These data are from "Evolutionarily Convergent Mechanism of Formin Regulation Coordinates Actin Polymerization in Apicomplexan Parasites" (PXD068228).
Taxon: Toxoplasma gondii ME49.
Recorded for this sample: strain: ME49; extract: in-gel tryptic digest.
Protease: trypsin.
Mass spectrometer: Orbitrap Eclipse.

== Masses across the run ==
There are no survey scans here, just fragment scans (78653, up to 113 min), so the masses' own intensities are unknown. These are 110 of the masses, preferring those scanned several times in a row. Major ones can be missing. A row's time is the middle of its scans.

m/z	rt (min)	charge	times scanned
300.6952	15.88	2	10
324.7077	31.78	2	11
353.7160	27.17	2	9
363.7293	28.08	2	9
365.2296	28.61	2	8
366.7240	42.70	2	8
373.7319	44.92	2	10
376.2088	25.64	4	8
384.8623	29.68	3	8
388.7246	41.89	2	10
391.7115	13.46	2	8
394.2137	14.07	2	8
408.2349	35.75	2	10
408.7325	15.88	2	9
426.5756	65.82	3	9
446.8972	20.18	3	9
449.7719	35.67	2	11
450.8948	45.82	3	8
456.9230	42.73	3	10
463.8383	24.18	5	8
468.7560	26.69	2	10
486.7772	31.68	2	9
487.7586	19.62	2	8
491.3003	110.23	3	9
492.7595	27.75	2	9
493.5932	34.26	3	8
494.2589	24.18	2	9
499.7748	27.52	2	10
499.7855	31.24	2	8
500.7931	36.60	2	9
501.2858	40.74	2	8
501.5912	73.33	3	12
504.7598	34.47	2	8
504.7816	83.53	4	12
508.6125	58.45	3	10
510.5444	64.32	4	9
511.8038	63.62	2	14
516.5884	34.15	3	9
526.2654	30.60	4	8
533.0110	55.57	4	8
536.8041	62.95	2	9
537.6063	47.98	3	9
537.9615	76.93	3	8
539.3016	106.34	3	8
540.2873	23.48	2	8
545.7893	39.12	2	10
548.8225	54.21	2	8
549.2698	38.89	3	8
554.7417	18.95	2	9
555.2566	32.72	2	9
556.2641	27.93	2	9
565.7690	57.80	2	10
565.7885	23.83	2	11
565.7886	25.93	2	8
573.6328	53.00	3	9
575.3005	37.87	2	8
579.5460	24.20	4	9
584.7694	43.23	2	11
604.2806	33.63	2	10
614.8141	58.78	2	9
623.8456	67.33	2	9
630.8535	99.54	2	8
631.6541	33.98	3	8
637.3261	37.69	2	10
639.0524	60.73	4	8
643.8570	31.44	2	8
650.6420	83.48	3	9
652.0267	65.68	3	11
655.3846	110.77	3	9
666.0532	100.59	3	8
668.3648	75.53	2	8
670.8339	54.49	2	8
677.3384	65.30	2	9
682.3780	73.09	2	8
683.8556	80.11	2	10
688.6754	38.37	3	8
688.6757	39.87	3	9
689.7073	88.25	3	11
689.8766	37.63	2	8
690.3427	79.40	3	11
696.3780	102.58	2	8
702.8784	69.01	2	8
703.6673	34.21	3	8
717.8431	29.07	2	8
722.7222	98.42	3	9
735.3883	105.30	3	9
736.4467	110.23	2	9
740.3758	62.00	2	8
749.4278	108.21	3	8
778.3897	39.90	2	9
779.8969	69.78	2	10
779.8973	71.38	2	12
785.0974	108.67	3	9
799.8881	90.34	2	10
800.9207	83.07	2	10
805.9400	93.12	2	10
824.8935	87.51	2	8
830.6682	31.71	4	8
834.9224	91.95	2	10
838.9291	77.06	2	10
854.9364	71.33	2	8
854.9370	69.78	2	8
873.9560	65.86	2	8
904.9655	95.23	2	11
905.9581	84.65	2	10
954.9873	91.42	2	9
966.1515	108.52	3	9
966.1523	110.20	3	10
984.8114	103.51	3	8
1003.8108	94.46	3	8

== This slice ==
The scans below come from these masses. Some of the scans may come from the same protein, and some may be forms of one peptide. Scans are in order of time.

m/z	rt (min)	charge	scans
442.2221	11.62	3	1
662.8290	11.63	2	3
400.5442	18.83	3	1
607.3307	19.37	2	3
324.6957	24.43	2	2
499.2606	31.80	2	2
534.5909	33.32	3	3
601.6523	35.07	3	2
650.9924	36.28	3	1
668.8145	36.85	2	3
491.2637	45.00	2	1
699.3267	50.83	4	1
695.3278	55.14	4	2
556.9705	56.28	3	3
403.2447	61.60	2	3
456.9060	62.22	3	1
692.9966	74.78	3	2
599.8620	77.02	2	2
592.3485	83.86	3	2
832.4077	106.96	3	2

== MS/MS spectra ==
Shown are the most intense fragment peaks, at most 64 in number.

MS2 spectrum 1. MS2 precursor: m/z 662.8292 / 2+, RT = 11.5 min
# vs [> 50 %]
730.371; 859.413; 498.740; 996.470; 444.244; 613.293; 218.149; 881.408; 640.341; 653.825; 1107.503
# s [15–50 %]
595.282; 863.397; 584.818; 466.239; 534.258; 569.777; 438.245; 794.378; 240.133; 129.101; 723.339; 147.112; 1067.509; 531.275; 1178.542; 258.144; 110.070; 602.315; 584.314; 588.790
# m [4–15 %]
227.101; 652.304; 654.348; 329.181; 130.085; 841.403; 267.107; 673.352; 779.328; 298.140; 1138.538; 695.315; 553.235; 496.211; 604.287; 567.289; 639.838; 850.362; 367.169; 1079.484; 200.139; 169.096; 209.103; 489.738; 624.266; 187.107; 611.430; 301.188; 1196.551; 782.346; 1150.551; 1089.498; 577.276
Peptide: VSAAHEGAASPEAK (99%)
Source protein: transaldolase (TGME49_229360, S8F088)
Peak labels: 730.37 y8; 859.41 y9; 498.74 y10 2+; 996.47 y10; 444.24 y4; 613.29 y13 2+; 218.15 y2; 881.41 b10; 653.83 p-H2O 2+; 1107.50 b12; 595.28 b6; 863.40 b10-H2O; 466.24 b5; 534.26 y11 2+; 569.78 y12 2+; 438.25 a5; 794.38 b9; 240.13 b3-H2O; 129.10 y1-H2O; 723.34 b8; 147.11 y1; 1067.51 y11; 531.28 y5; 1178.54 b13; 258.14 b3; 110.07 immonium H; 602.32 y6; 227.10 int PE; 652.30 b7; 329.18 b4; 130.09 y1-NH3; 841.40 y9-H2O; 267.11 int HE; 673.35 y7; 298.14 int PEA; 1138.54 y12; 604.29 y13-H2O 2+; 567.29 a6; 367.17 int SAAH; 200.14 y2-H2O; 169.10 b2-H2O; 209.10 int AH; 489.74 b11 2+; 187.11 b2; 301.19 a4; 1150.55 a13; 1089.50 b12-H2O; 577.28 b6-H2O

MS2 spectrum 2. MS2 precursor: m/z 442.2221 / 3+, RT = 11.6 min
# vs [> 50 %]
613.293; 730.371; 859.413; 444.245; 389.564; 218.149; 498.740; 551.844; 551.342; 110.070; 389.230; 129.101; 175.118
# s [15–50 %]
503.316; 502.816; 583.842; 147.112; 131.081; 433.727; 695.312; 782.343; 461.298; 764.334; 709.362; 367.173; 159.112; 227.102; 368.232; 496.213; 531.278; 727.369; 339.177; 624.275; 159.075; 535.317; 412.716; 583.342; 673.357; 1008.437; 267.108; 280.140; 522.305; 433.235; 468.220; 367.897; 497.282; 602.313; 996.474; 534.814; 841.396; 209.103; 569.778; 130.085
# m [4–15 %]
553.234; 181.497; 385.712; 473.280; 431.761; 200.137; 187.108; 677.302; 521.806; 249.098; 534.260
Same neutral mass as scan 1, in a different charge state and at about the same time. Recurring here: that scan's y7, y8, y9, y10, y10 2+, y11 2+, y12 2+ and y13 2+.
Peptide: VSAAHEGAASPEAK (99%)
Source protein: transaldolase (TGME49_229360, S8F088)
Peak labels: 613.29 y13 2+; 730.37 y8; 859.41 y9; 444.25 y4; 218.15 y2; 498.74 y10 2+; 110.07 immonium H; 129.10 y1-H2O; 147.11 y1; 367.17 int SAAH; 159.11 a2; 531.28 y5; 673.36 y7; 280.14 int AAH; 602.31 y6; 996.47 y10; 841.40 y9-H2O; 569.78 y12 2+; 130.09 y1-NH3; 200.14 y2-H2O; 187.11 b2; 534.26 y11 2+

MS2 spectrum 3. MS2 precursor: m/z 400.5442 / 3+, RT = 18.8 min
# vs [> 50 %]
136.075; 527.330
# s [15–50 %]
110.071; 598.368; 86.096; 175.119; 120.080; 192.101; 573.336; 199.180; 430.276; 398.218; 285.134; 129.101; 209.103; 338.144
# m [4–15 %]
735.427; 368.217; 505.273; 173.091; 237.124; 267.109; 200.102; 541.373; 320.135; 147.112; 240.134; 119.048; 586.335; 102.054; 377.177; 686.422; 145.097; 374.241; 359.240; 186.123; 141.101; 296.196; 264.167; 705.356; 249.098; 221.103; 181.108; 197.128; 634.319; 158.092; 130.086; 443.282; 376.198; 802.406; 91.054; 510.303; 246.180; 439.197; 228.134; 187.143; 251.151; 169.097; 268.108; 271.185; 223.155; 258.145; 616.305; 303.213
Peptide: YTAEHAPAALR (98%)
Source protein: Plasma-membrane choline transporter (TGME49_212990, S8F8V6)
Peak labels: 136.08 immonium Y; 527.33 y5; 110.07 immonium H; 598.37 y6; 86.10 immonium L/I; 175.12 y1; 430.28 y4; 209.10 int HA; 338.14 int AEH; 735.43 y7; 368.22 y7 2+; 173.09 int TA; 237.12 a2; 267.11 int EH; 320.14 int AEH-H2O; 240.13 int APA; 102.05 immonium E; 145.10 int TA-CO; 359.24 y3; 141.10 int AP-CO; 264.17 y5 2+; 249.10 int EH-H2O; 181.11 int HA-CO; 158.09 y1-NH3; 510.30 y5-NH3; 439.20 int TAEH; 169.10 int AP

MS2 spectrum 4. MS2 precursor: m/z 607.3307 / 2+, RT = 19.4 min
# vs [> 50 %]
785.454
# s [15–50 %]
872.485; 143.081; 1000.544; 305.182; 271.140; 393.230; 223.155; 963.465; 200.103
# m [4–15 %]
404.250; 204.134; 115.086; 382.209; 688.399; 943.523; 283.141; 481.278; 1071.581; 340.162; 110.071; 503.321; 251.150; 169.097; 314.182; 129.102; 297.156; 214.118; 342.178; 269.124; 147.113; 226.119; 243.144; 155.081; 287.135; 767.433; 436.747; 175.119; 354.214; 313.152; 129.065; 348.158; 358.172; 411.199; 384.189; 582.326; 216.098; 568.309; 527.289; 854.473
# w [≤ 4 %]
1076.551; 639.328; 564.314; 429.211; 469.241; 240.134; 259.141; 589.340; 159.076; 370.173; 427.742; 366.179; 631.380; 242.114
Peptide: AAAGASPGQVVTGK (99%)
Source protein: Transmembrane protein (TGME49_220390, S8GRC7)
Peak labels: 785.45 y8; 872.49 y9; 143.08 b2; 1000.54 y11; 305.18 y3; 271.14 b4; 393.23 y8 2+; 200.10 int AAG; 404.25 y4; 204.13 y2; 115.09 a2; 382.21 int PGQV; 688.40 y7; 943.52 y10; 283.14 int PGQ; 481.28 int PGQVV; 1071.58 y12; 503.32 y5; 314.18 a5; 129.10 y1-H2O; 214.12 b3; 342.18 b5; 147.11 y1; 243.14 a4; 155.08 int PG; 287.14 int AGAS; 436.75 y9 2+; 313.15 int GASP; 129.07 int AG; 411.20 b6-H2O; 582.33 int PGQVVT; 216.10 int GAS; 527.29 y12-H2O 2+; 854.47 y9-H2O; 429.21 b6; 159.08 int AS; 370.17 int SPGQ; 427.74 y9-H2O 2+; 631.38 y6; 242.11 int SPG

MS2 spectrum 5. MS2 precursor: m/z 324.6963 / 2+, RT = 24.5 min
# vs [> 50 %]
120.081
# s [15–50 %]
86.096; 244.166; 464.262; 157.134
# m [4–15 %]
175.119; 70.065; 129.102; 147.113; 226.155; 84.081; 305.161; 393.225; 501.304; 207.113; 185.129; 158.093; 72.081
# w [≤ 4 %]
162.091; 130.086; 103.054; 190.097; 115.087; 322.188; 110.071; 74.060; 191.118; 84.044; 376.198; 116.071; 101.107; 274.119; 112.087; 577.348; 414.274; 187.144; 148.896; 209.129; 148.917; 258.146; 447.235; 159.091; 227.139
Peptide: unknown

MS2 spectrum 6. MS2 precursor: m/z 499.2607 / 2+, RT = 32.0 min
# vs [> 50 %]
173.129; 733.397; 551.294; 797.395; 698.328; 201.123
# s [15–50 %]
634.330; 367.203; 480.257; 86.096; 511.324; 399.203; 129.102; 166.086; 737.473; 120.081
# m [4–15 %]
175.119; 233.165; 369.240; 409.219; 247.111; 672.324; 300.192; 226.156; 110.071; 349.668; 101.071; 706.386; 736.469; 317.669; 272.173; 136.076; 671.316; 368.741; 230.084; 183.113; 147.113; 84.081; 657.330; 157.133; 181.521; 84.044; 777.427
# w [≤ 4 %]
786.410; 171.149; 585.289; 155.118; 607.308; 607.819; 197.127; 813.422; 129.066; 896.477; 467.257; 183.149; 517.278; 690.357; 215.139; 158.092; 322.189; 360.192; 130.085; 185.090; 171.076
Peptide: TVVM[Oxidation]AASFR (99%)
Source protein: transaldolase (TGME49_229360, S8F088)
Peak labels: 173.13 a2; 733.40 y7-CH4SO; 551.29 y5; 797.40 y7; 698.33 y6; 201.12 b2; 634.33 y6-CH4SO; 367.20 y7-CH4SO 2+; 480.26 y4; 399.20 y7 2+; 120.08 immonium F; 175.12 y1; 409.22 y3; 247.11 int VM[Oxidation]; 300.19 b3; 349.67 y6 2+; 317.67 y6-CH4SO 2+; 183.11 b2-H2O; 158.09 y1-NH3; 322.19 y2

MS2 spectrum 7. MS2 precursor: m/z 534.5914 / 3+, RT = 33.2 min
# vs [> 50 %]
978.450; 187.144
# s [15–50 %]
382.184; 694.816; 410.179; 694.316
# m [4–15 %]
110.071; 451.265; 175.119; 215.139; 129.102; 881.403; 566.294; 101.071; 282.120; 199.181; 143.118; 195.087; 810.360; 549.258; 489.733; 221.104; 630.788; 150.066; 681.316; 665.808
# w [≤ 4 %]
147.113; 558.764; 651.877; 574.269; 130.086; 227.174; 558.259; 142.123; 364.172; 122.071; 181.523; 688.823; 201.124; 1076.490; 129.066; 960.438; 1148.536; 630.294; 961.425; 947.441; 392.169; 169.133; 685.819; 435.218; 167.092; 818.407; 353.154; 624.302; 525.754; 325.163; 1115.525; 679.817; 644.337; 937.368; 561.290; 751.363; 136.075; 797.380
Peptide: TLGASGHPAEDDYIR (99%)
Source protein: Transmembrane protein (TGME49_220390, S8GRC7)
Peak labels: 978.45 y8; 187.14 a2; 694.82 y13 2+ iso1; 694.32 y13 2+; 110.07 immonium H; 451.27 y3; 175.12 y1; 215.14 b2; 881.40 y7; 566.29 y4; 101.07 int GA-CO; 282.12 int SGH; 195.09 int GH; 810.36 y6; 549.26 y4-NH3; 489.73 y8 2+; 681.32 y5; 665.81 y12 2+; 558.76 y9 2+ iso1; 558.26 y9 2+; 129.07 int GA; 960.44 y8-H2O; 630.29 y11 2+; 961.43 y8-NH3; 167.09 int GH-CO; 353.15 int ASGH; 624.30 b7; 1115.53 y9; 136.08 immonium Y

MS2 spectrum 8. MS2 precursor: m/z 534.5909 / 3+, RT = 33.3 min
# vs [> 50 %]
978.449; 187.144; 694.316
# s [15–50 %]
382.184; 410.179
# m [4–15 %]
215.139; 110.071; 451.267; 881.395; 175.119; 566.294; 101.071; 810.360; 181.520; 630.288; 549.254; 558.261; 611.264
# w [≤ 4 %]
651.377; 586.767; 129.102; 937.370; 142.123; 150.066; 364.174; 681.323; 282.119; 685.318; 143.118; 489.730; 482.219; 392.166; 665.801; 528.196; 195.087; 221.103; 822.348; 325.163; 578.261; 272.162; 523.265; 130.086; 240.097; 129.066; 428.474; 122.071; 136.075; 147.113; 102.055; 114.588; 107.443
The same precursor as scan 7 and at about the same time. Recurring here: scan 7's y6, y7, y8, y8 2+, y9 2+, y11 2+, y12 2+ and y13 2+.
Peptide: TLGASGHPAEDDYIR (99%)
Source protein: Transmembrane protein (TGME49_220390, S8GRC7)
Peak labels: 978.45 y8; 187.14 a2; 694.32 y13 2+; 215.14 b2; 110.07 immonium H; 451.27 y3; 881.40 y7; 175.12 y1; 566.29 y4; 101.07 int GA-CO; 810.36 y6; 630.29 y11 2+; 549.25 y9-H2O 2+; 558.26 y9 2+; 586.77 y10 2+; 681.32 y5; 282.12 int SGH; 685.32 y13-H2O 2+; 489.73 y8 2+; 665.80 y12 2+; 528.20 int PAEDD; 195.09 int GH; 578.26 y10-NH3 2+; 272.16 b3; 129.07 int GA; 136.08 immonium Y; 102.06 immonium E

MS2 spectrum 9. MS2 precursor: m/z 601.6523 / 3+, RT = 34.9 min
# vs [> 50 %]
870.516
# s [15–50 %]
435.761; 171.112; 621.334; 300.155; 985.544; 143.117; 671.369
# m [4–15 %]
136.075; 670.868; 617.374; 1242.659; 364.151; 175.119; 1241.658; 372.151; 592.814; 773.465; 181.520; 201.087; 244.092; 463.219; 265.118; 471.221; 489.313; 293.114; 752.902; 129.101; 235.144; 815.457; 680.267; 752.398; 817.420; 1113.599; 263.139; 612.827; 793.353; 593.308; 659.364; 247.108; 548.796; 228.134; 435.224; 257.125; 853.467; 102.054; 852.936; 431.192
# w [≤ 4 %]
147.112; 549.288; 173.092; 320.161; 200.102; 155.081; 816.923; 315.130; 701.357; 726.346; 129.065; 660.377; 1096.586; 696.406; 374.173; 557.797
Peptide: VAEYVGAQDPGVQSVKR (99%)
Source protein: transaldolase (TGME49_229360, S8F088)
Peak labels: 870.52 y8; 435.76 y8 2+; 171.11 b2; 621.33 y12 2+; 300.16 b3; 985.54 y9; 143.12 a2; 671.37 y13 2+ iso1; 136.08 immonium Y; 670.87 y13 2+; 617.37 y5; 1242.66 y12 iso1; 364.15 int AEY; 175.12 y1; 1241.66 y12; 372.15 int GAQD; 773.47 y7; 201.09 int AE; 244.09 int QD; 463.22 b4; 265.12 int EY-CO; 489.31 y4; 293.11 int EY; 752.90 y14 2+ iso1; 235.14 int YV-CO; 752.40 y14 2+; 817.42 y15 2+ iso1; 1113.60 y10; 263.14 int YV; 548.80 y10-NH3 2+; 228.13 int VQ; 435.22 a4; 257.13 int GAQ; 102.05 immonium E; 173.09 int AE-CO; 320.16 int YVG; 200.10 int AQ; 155.08 int PG; 816.92 y15 2+; 315.13 int AQD; 129.07 int GA

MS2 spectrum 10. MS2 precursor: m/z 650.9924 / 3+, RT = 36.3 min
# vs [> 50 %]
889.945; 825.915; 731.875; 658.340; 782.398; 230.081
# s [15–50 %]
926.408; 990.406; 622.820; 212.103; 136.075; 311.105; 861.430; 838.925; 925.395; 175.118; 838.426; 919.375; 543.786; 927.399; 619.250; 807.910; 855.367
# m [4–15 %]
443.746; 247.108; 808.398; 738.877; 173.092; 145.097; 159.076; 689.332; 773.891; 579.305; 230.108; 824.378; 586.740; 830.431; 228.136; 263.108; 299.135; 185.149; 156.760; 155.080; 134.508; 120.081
Peptide: ATGASTFASAAEARPSGGSVR (99%)
Source protein: DNA-directed RNA polymerase II RPB3 (POLR2C, A0A125YK37)
Peak labels: 889.95 y19 2+; 825.92 y17 2+; 731.88 y15 2+; 658.34 y14 2+; 782.40 y16 2+; 622.82 y13 2+; 212.10 b3-H2O; 861.43 y18 2+; 175.12 y1; 543.79 y11 2+; 443.75 y9 2+; 173.09 b2; 145.10 a2; 159.08 int TG; 689.33 b8-H2O; 773.89 y16-NH3 2+; 579.31 y12 2+; 299.14 int PSGG; 155.08 b2-H2O; 120.08 immonium F

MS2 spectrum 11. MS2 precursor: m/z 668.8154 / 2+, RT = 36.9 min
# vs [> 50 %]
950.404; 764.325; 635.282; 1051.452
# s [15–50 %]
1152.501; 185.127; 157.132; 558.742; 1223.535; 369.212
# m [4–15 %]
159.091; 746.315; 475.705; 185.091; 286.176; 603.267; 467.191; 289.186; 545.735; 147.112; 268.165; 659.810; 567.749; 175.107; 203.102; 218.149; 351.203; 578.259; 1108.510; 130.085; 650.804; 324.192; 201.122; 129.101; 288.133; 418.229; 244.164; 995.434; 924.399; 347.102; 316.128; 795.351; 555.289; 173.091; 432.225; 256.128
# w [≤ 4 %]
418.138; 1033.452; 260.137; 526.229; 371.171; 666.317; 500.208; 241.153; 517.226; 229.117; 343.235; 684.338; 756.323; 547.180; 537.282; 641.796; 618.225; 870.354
Peptide: LATTWEGC[Carbamidomethyl]EAAK (99%)
Source protein: transaldolase (TGME49_229360, S8F088)
Peak labels: 950.40 y8; 764.33 y7; 635.28 y6; 1051.45 y9; 1152.50 y10; 185.13 b2; 157.13 a2; 1223.54 y11; 369.21 b4-H2O; 159.09 immonium W; 746.32 y7-H2O; 475.71 y8 2+; 185.09 int TT-H2O; 286.18 b3; 603.27 y11-H2O 2+; 467.19 y8-NH3 2+; 289.19 y3; 147.11 y1; 268.17 b3-H2O; 659.81 p-H2O 2+; 567.75 y10-H2O 2+; 175.11 int TT-CO; 203.10 int TT; 218.15 y2; 578.26 y5; 130.09 y1-NH3; 201.12 y2-NH3; 129.10 y1-H2O; 288.13 int TW; 418.23 y4; 347.10 int EGC[Carbamidomethyl]; 316.13 int WE; 555.29 b5-H2O; 173.09 int AT; 418.14 int GC[Carbamidomethyl]EA; 260.14 int TW-CO; 526.23 y9 2+; 517.23 y9-H2O 2+; 684.34 b6-H2O

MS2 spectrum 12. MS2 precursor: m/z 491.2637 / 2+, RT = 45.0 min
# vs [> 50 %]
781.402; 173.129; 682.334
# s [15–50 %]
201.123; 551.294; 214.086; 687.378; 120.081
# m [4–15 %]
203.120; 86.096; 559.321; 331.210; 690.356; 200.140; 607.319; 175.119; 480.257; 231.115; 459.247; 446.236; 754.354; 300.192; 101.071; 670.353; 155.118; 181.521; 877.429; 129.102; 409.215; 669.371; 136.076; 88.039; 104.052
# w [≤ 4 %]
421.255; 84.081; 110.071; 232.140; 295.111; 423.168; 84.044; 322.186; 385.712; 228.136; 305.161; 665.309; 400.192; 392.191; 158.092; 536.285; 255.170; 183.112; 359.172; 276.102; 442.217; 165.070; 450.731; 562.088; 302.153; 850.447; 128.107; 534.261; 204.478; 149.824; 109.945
Compared with scan 6, this peptide measures about 15.99 Da lighter. The peaks in common include scan 6's b2, b3, y1, y2, y3, y4 and y5. Shifted by that mass: scan 6's y6 to 682.33, y7 to 781.40.
Peptide: TVVMAASFR (99%)
Source protein: transaldolase (TGME49_229360, S8F088)
Peak labels: 781.40 y7; 173.13 a2; 682.33 y6; 201.12 b2; 551.29 y5; 120.08 immonium F; 203.12 int VM-CO; 175.12 y1; 480.26 y4; 231.12 int VM; 300.19 b3; 409.22 y3; 104.05 immonium M; 322.19 y2; 305.16 y2-NH3; 665.31 y6-NH3; 392.19 y3-NH3; 158.09 y1-NH3; 183.11 b2-H2O; 302.15 int VMA

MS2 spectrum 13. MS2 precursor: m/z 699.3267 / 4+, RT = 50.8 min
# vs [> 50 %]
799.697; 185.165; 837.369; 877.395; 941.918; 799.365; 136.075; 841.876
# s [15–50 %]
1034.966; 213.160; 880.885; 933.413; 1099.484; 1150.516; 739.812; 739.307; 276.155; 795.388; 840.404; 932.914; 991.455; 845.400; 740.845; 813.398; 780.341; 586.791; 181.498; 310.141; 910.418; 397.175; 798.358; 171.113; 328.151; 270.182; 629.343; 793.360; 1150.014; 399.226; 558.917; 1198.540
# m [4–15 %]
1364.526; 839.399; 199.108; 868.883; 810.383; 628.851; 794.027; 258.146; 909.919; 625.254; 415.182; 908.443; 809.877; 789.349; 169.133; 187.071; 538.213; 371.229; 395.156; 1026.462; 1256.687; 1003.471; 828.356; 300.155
Peptide: VLGEPTESVEASDAEDEKKLEM[Oxidation]DEK (99%)
Source protein: transaldolase (TGME49_229360, S8F088)
Peak labels: 799.70 y21 3+ iso1; 185.17 a2; 877.40 y15 2+; 941.92 y16 2+; 799.37 y21 3+; 841.88 y14 2+; 1034.97 y18 2+; 213.16 b2; 933.41 y16-NH3 2+; 1099.48 y19 2+; 1150.52 y20 2+ iso1; 276.16 y2; 795.39 b8-H2O; 932.91 y16-H2O 2+; 991.46 y17 2+; 845.40 y15-CH4SO 2+; 740.85 y12 2+; 813.40 b8; 780.34 y6; 310.14 int EPT-H2O; 910.42 y16-CH4SO 2+ iso1; 798.36 y13 2+; 171.11 int LG; 328.15 int EPT; 270.18 b3; 1150.01 y20 2+; 399.23 b4; 1198.54 y21 2+; 199.11 int PT; 868.88 y15-NH3 2+; 810.38 y14-CH4SO 2+ iso1; 258.15 y2-H2O; 909.92 y16-CH4SO 2+; 415.18 int PTES; 908.44 y7; 809.88 y14-CH4SO 2+; 789.35 y13-H2O 2+; 187.07 int GE; 538.21 y4; 371.23 a4; 1026.46 y18-NH3 2+; 300.16 int LGE

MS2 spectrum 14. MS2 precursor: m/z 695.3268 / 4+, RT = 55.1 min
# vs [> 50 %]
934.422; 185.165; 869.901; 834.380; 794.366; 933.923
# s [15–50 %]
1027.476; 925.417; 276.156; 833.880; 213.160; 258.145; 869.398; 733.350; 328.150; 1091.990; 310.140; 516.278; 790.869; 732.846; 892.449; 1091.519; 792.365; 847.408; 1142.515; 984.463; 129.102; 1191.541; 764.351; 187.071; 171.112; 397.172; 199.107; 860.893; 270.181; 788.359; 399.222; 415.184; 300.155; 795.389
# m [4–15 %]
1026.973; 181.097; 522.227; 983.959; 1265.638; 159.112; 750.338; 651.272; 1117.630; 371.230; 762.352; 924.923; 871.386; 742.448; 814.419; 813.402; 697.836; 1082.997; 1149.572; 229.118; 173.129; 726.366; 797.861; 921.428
Against scan 13, this peptide measures about 16.00 Da lighter. The peaks in common include scan 13's b2, b3, b4, b8 and y2. Shifted by that mass, divided by the ion's charge: scan 13's y6 to 764.35, y7 to 892.45, y12 2+ to 732.85, y14 2+ to 833.88, y15 2+ to 869.40.
Peptide: VLGEPTESVEASDAEDEKKLEMDEK (99%)
Source protein: transaldolase (TGME49_229360, S8F088)
Peak labels: 934.42 y16 2+ iso1; 185.17 a2; 834.38 y14 2+ iso1; 933.92 y16 2+; 925.42 y16-NH3 2+; 276.16 y2; 833.88 y14 2+; 213.16 b2; 258.15 y2-H2O; 869.40 y15 2+; 733.35 y12 2+ iso1; 328.15 int EPT; 310.14 int EPT-H2O; 732.85 y12 2+; 892.45 y7; 129.10 y1-H2O; 764.35 y6; 860.89 y15-NH3 2+; 270.18 b3; 399.22 b4; 415.18 int PTES; 300.16 int LGE; 795.39 b8-H2O; 1026.97 y18 2+; 522.23 y4; 651.27 y5; 371.23 a4; 924.92 y16-H2O 2+; 813.40 b8; 1149.57 y9; 726.37 b7

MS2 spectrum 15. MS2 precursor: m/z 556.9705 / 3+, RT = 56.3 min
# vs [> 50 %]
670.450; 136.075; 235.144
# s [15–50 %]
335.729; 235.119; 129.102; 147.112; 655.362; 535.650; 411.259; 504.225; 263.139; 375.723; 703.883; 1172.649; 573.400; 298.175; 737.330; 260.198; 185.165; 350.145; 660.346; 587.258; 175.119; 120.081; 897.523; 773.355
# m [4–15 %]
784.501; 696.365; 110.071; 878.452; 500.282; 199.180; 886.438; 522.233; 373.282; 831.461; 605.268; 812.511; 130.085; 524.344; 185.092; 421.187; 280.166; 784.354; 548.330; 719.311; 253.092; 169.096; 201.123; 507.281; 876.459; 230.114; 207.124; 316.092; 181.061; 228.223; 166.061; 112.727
Peptide: YVPHDATTNPSLLLK (99%)
Source protein: transaldolase (TGME49_229360, S8F088)
Peak labels: 670.45 y6; 136.08 immonium Y; 235.14 a2; 335.73 y6 2+; 235.12 int PH; 129.10 y1-H2O; 147.11 y1; 655.36 y12 2+; 411.26 int PSLL; 263.14 b2; 703.88 y13 2+; 1172.65 y11; 573.40 y5; 298.18 int PSL; 260.20 y2; 350.15 int PHD; 784.50 y7; 696.37 b13-H2O 2+; 110.07 immonium H; 522.23 int PHDAT; 373.28 y3; 130.09 y1-NH3; 524.34 int PSLLL; 185.09 int PS; 421.19 int PHDA; 280.17 int PSL-H2O; 784.35 b7; 253.09 int HD; 201.12 int SL; 207.12 int PH-CO

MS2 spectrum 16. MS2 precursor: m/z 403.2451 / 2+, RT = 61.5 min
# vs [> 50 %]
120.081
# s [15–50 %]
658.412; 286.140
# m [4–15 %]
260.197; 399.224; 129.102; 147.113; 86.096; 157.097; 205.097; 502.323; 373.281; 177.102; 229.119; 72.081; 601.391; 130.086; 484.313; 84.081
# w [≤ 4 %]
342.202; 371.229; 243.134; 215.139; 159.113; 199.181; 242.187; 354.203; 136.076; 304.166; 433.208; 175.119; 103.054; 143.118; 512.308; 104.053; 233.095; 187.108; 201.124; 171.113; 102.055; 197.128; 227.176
Peptide: FGVEILK (99%)
Source protein: transaldolase (TGME49_229360, S8F088)
Peak labels: 120.08 immonium F; 658.41 y6; 286.14 int GVE; 260.20 y2; 399.22 int GVEI; 129.10 y1-H2O; 147.11 y1; 86.10 immonium L/I; 157.10 int GV; 205.10 b2; 502.32 y4; 373.28 y3; 177.10 a2; 229.12 int VE; 72.08 immonium V; 601.39 y5; 130.09 y1-NH3; 484.31 y4-H2O; 84.08 immonium K-NH3; 342.20 int VEI; 243.13 int EI; 215.14 int EI-CO; 199.18 int IL-CO; 242.19 y2-H2O; 304.17 b3; 433.21 b4; 201.12 int VE-CO; 102.06 immonium E; 227.18 int IL

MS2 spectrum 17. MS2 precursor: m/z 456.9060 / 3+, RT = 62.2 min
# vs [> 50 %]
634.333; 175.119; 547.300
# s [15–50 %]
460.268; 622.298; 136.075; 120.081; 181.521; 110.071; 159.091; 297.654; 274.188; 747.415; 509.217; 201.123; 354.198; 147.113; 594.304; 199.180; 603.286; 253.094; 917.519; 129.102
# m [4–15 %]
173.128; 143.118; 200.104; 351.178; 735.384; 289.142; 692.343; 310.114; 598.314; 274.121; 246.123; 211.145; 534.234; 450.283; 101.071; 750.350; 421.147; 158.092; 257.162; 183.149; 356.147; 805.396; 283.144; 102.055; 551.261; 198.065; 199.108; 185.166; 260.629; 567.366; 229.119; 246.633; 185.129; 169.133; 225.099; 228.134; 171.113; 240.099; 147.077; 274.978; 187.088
Peptide: AQDHGLLSSWVR (99%)
Source protein: Plasma-membrane choline transporter (TGME49_212990, S8F8V6)
Peak labels: 634.33 y5; 175.12 y1; 547.30 y4; 460.27 y3; 622.30 b6; 110.07 immonium H; 159.09 immonium W; 274.19 y2; 747.42 y6; 509.22 b5; 201.12 int LS; 594.30 a6; 253.09 int DH; 917.52 y8; 173.13 int LS-CO; 143.12 int GL-CO; 200.10 b2; 735.38 b7; 310.11 int DHG; 274.12 int SW; 246.12 int SW-CO; 101.07 immonium Q; 158.09 y1-NH3; 257.16 y2-NH3; 805.40 b8-NH3; 225.10 int DH-CO; 171.11 int GL

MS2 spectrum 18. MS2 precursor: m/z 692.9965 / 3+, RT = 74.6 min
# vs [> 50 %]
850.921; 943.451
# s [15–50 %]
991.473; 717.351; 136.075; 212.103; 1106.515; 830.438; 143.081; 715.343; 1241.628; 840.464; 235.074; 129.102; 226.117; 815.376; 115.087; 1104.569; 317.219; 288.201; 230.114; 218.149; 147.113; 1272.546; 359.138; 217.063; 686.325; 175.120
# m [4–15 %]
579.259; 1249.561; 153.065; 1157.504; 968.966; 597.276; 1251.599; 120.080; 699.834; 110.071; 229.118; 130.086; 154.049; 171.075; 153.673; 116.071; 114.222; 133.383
Peptide: AASM[Oxidation]PQYAHLMDEAVEVAK (99%)
Source protein: transaldolase (TGME49_229360, S8F088)
Peak labels: 850.92 y15 2+; 991.47 y9; 136.08 immonium Y; 212.10 b3-H2O; 143.08 b2; 1241.63 y11; 235.07 int SM[Oxidation]; 129.10 y1-H2O; 226.12 int PQ; 115.09 a2; 1104.57 y10; 317.22 y3; 230.11 b3; 218.15 y2; 147.11 y1; 359.14 b4-H2O; 217.06 int SM[Oxidation]-H2O; 597.28 int PQYAH; 110.07 immonium H; 229.12 int VE; 130.09 y1-NH3

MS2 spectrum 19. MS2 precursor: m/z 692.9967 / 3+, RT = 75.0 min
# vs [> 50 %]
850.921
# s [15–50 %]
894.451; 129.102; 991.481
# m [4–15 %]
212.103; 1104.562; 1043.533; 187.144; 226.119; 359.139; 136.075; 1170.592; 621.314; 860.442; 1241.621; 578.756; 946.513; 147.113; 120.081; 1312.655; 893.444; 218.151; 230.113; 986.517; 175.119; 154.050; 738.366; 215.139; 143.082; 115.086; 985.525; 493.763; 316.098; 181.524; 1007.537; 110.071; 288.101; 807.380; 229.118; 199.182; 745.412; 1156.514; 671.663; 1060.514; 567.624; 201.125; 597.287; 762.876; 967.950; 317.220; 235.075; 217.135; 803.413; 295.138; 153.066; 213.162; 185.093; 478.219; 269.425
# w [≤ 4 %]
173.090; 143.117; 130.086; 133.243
Same precursor as scan 18 and at about the same time. The peaks in common include scan 18's b3, y1, y2, y3, y9, y10, y11 and y15 2+.
Peptide: AASM[Oxidation]PQYAHLMDEAVEVAK (99%)
Source protein: transaldolase (TGME49_229360, S8F088)
Peak labels: 850.92 y15 2+; 129.10 y1-H2O; 991.48 y9; 212.10 b3-H2O; 1104.56 y10; 226.12 int PQ; 359.14 b4-H2O; 136.08 immonium Y; 621.31 y11 2+; 860.44 y8; 1241.62 y11; 147.11 y1; 1312.66 y12; 218.15 y2; 230.11 b3; 738.37 y13 2+; 143.08 b2; 115.09 a2; 110.07 immonium H; 229.12 int VE; 745.41 y7; 671.66 p-CH4SO 3+; 201.13 y2-NH3; 967.95 y17 2+; 317.22 y3; 235.08 int SM[Oxidation]; 130.09 y1-NH3

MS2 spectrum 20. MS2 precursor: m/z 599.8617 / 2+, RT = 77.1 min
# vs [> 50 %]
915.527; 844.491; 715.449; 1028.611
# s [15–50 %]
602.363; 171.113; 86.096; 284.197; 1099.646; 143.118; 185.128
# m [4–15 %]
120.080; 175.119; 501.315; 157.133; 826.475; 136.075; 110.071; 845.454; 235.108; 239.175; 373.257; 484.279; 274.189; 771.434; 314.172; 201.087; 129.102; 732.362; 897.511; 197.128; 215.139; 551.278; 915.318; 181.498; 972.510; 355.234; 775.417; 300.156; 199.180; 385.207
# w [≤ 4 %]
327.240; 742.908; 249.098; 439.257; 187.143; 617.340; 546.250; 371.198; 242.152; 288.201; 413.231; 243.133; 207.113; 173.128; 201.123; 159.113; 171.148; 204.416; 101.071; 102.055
Peptide: VALAELTQVVR (99%)
Source protein: Transmembrane protein (TGME49_220390, S8GRC7)
Peak labels: 915.53 y8; 844.49 y7; 715.45 y6; 1028.61 y9; 602.36 y5; 171.11 b2; 86.10 immonium L/I; 284.20 b3; 1099.65 y10; 143.12 a2; 185.13 int AL; 175.12 y1; 501.32 y4; 157.13 int AL-CO; 826.48 b8; 373.26 y3; 484.28 b5; 274.19 y2; 314.17 int LAE; 201.09 int AE; 897.51 y8-H2O; 197.13 int LT-H2O; 215.14 int LT; 355.23 b4; 385.21 int ALAE; 327.24 a4; 187.14 int LT-CO; 243.13 int EL; 101.07 immonium Q; 102.06 immonium E

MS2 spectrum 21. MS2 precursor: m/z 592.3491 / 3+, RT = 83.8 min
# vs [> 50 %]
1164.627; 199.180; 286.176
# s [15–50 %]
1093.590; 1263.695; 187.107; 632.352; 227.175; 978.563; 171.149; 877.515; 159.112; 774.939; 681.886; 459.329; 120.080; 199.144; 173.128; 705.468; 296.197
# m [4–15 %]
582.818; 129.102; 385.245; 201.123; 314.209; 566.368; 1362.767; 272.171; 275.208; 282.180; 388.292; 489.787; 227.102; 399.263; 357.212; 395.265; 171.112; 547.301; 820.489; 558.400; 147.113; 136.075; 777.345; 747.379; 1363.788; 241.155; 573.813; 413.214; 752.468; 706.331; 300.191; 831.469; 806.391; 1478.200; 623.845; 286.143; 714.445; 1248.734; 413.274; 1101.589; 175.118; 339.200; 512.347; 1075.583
Peptide: LLSVVVADTGDFVALKK (99%)
Source protein: transaldolase (TGME49_229360, S8F088)
Peak labels: 1164.63 y11; 199.18 a2; 286.18 int SVV; 1093.59 y10; 1263.70 y12; 187.11 int SV; 632.35 y12 2+; 227.18 b2; 978.56 y9; 171.15 int VV-CO; 877.52 y8; 159.11 int SV-CO; 774.94 y15 2+; 681.89 y13 2+; 459.33 y4; 120.08 immonium F; 199.14 int VV; 173.13 int LS-CO; 705.47 y6; 296.20 b3-H2O; 582.82 y11 2+; 129.10 y1-H2O; 385.25 int SVVV; 201.12 int LS; 314.21 b3; 1362.77 y13; 275.21 y2; 282.18 int LSV-H2O; 388.29 y3; 489.79 y9 2+; 399.26 int LSVV; 395.27 b4-H2O; 171.11 int VA; 547.30 y10 2+; 820.49 y7; 558.40 y5; 147.11 y1; 573.81 y11-H2O 2+; 300.19 int LSV; 831.47 y16 2+; 623.85 y12-NH3 2+; 413.27 b4; 512.35 b5; 1075.58 y10-H2O

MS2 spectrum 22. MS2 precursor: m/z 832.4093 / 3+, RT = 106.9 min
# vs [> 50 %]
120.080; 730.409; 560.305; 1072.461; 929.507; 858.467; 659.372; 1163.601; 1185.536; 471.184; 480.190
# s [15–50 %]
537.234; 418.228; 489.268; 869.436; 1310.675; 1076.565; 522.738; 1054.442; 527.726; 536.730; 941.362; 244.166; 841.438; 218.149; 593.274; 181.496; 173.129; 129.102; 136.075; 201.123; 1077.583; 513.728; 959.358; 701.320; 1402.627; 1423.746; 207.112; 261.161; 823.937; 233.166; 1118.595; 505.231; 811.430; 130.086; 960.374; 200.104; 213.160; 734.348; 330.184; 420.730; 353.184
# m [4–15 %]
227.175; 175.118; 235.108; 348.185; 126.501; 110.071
Peptide: EGIHC[Carbamidomethyl]NM[Oxidation]TLLFSFAQAVAAAEAK (99%)
Source protein: transaldolase (TGME49_229360, S8F088)
Peak labels: 120.08 immonium F; 730.41 y8; 560.31 y6; 1072.46 b9; 929.51 y10; 858.47 y9; 659.37 y7; 1163.60 y12; 1185.54 b10; 471.18 b8-H2O 2+; 480.19 b8 2+; 537.23 b9 2+ iso1; 418.23 y4; 489.27 y5; 1310.68 y13; 1076.57 y11; 1054.44 b9-H2O; 527.73 b9-H2O 2+; 536.73 b9 2+; 941.36 b8-H2O; 841.44 y9-NH3; 218.15 y2; 593.27 b10 2+; 129.10 y1-H2O; 201.12 y2-NH3; 959.36 b8; 701.32 b12-H2O 2+; 1402.63 b12-NH3; 1423.75 y14; 207.11 int FS-CO; 261.16 int LF; 233.17 int LF-CO; 130.09 y1-NH3; 200.10 int AQ; 330.18 y7 2+; 420.73 y9-H2O 2+; 227.18 int LL; 235.11 int FS; 110.07 immonium H

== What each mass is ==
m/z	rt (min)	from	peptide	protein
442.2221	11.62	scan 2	VSAAHEGAASPEAK	transaldolase (S8F088)
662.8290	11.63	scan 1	VSAAHEGAASPEAK	transaldolase (S8F088)
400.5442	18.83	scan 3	YTAEHAPAALR	Plasma-membrane choline transporter (S8F8V6)
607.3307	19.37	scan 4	AAAGASPGQVVTGK	Transmembrane protein (S8GRC7)
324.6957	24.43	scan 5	unknown	-
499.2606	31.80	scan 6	TVVM[Oxidation]AASFR	transaldolase (S8F088)
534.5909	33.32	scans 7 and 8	TLGASGHPAEDDYIR	Transmembrane protein (S8GRC7)
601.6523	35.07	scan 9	VAEYVGAQDPGVQSVKR	transaldolase (S8F088)
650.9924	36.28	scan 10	ATGASTFASAAEARPSGGSVR	POLR2C
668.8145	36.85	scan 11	LATTWEGC[Carbamidomethyl]EAAK	transaldolase (S8F088)
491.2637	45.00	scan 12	TVVMAASFR	transaldolase (S8F088)
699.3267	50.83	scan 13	VLGEPTESVEASDAEDEKKLEM[Oxidation]DEK	transaldolase (S8F088)
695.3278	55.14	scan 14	VLGEPTESVEASDAEDEKKLEMDEK	transaldolase (S8F088)
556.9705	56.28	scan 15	YVPHDATTNPSLLLK	transaldolase (S8F088)
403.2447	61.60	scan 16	FGVEILK	transaldolase (S8F088)
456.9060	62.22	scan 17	AQDHGLLSSWVR	Plasma-membrane choline transporter (S8F8V6)
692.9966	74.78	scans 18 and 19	AASM[Oxidation]PQYAHLMDEAVEVAK	transaldolase (S8F088)
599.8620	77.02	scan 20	VALAELTQVVR	Transmembrane protein (S8GRC7)
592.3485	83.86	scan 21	LLSVVVADTGDFVALKK	transaldolase (S8F088)
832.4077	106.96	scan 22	EGIHC[Carbamidomethyl]NM[Oxidation]TLLFSFAQAVAAAEAK	transaldolase (S8F088)

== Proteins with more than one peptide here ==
- Scans 1, 2, 6, 9, 11, 12, 13, 14, 15, 16, 18, 19, 21 and 22: 10 peptides of transaldolase (TGME49_229360, S8F088). These scans cover residues 187-200, 221-271, 302-308, 354-365, 370-392, 415-431, 443-451 and 485-509 of its 550 residues.
- Scans 3 and 17: 2 peptides of Plasma-membrane choline transporter (TGME49_212990, S8F8V6). These scans cover residues 524-535 and 1036-1046 of its 1064 residues.
- Scans 4, 7, 8 and 20: 3 peptides of Transmembrane protein (TGME49_220390, S8GRC7). These scans cover residues 93-103 and 229-257 of its 274 residues.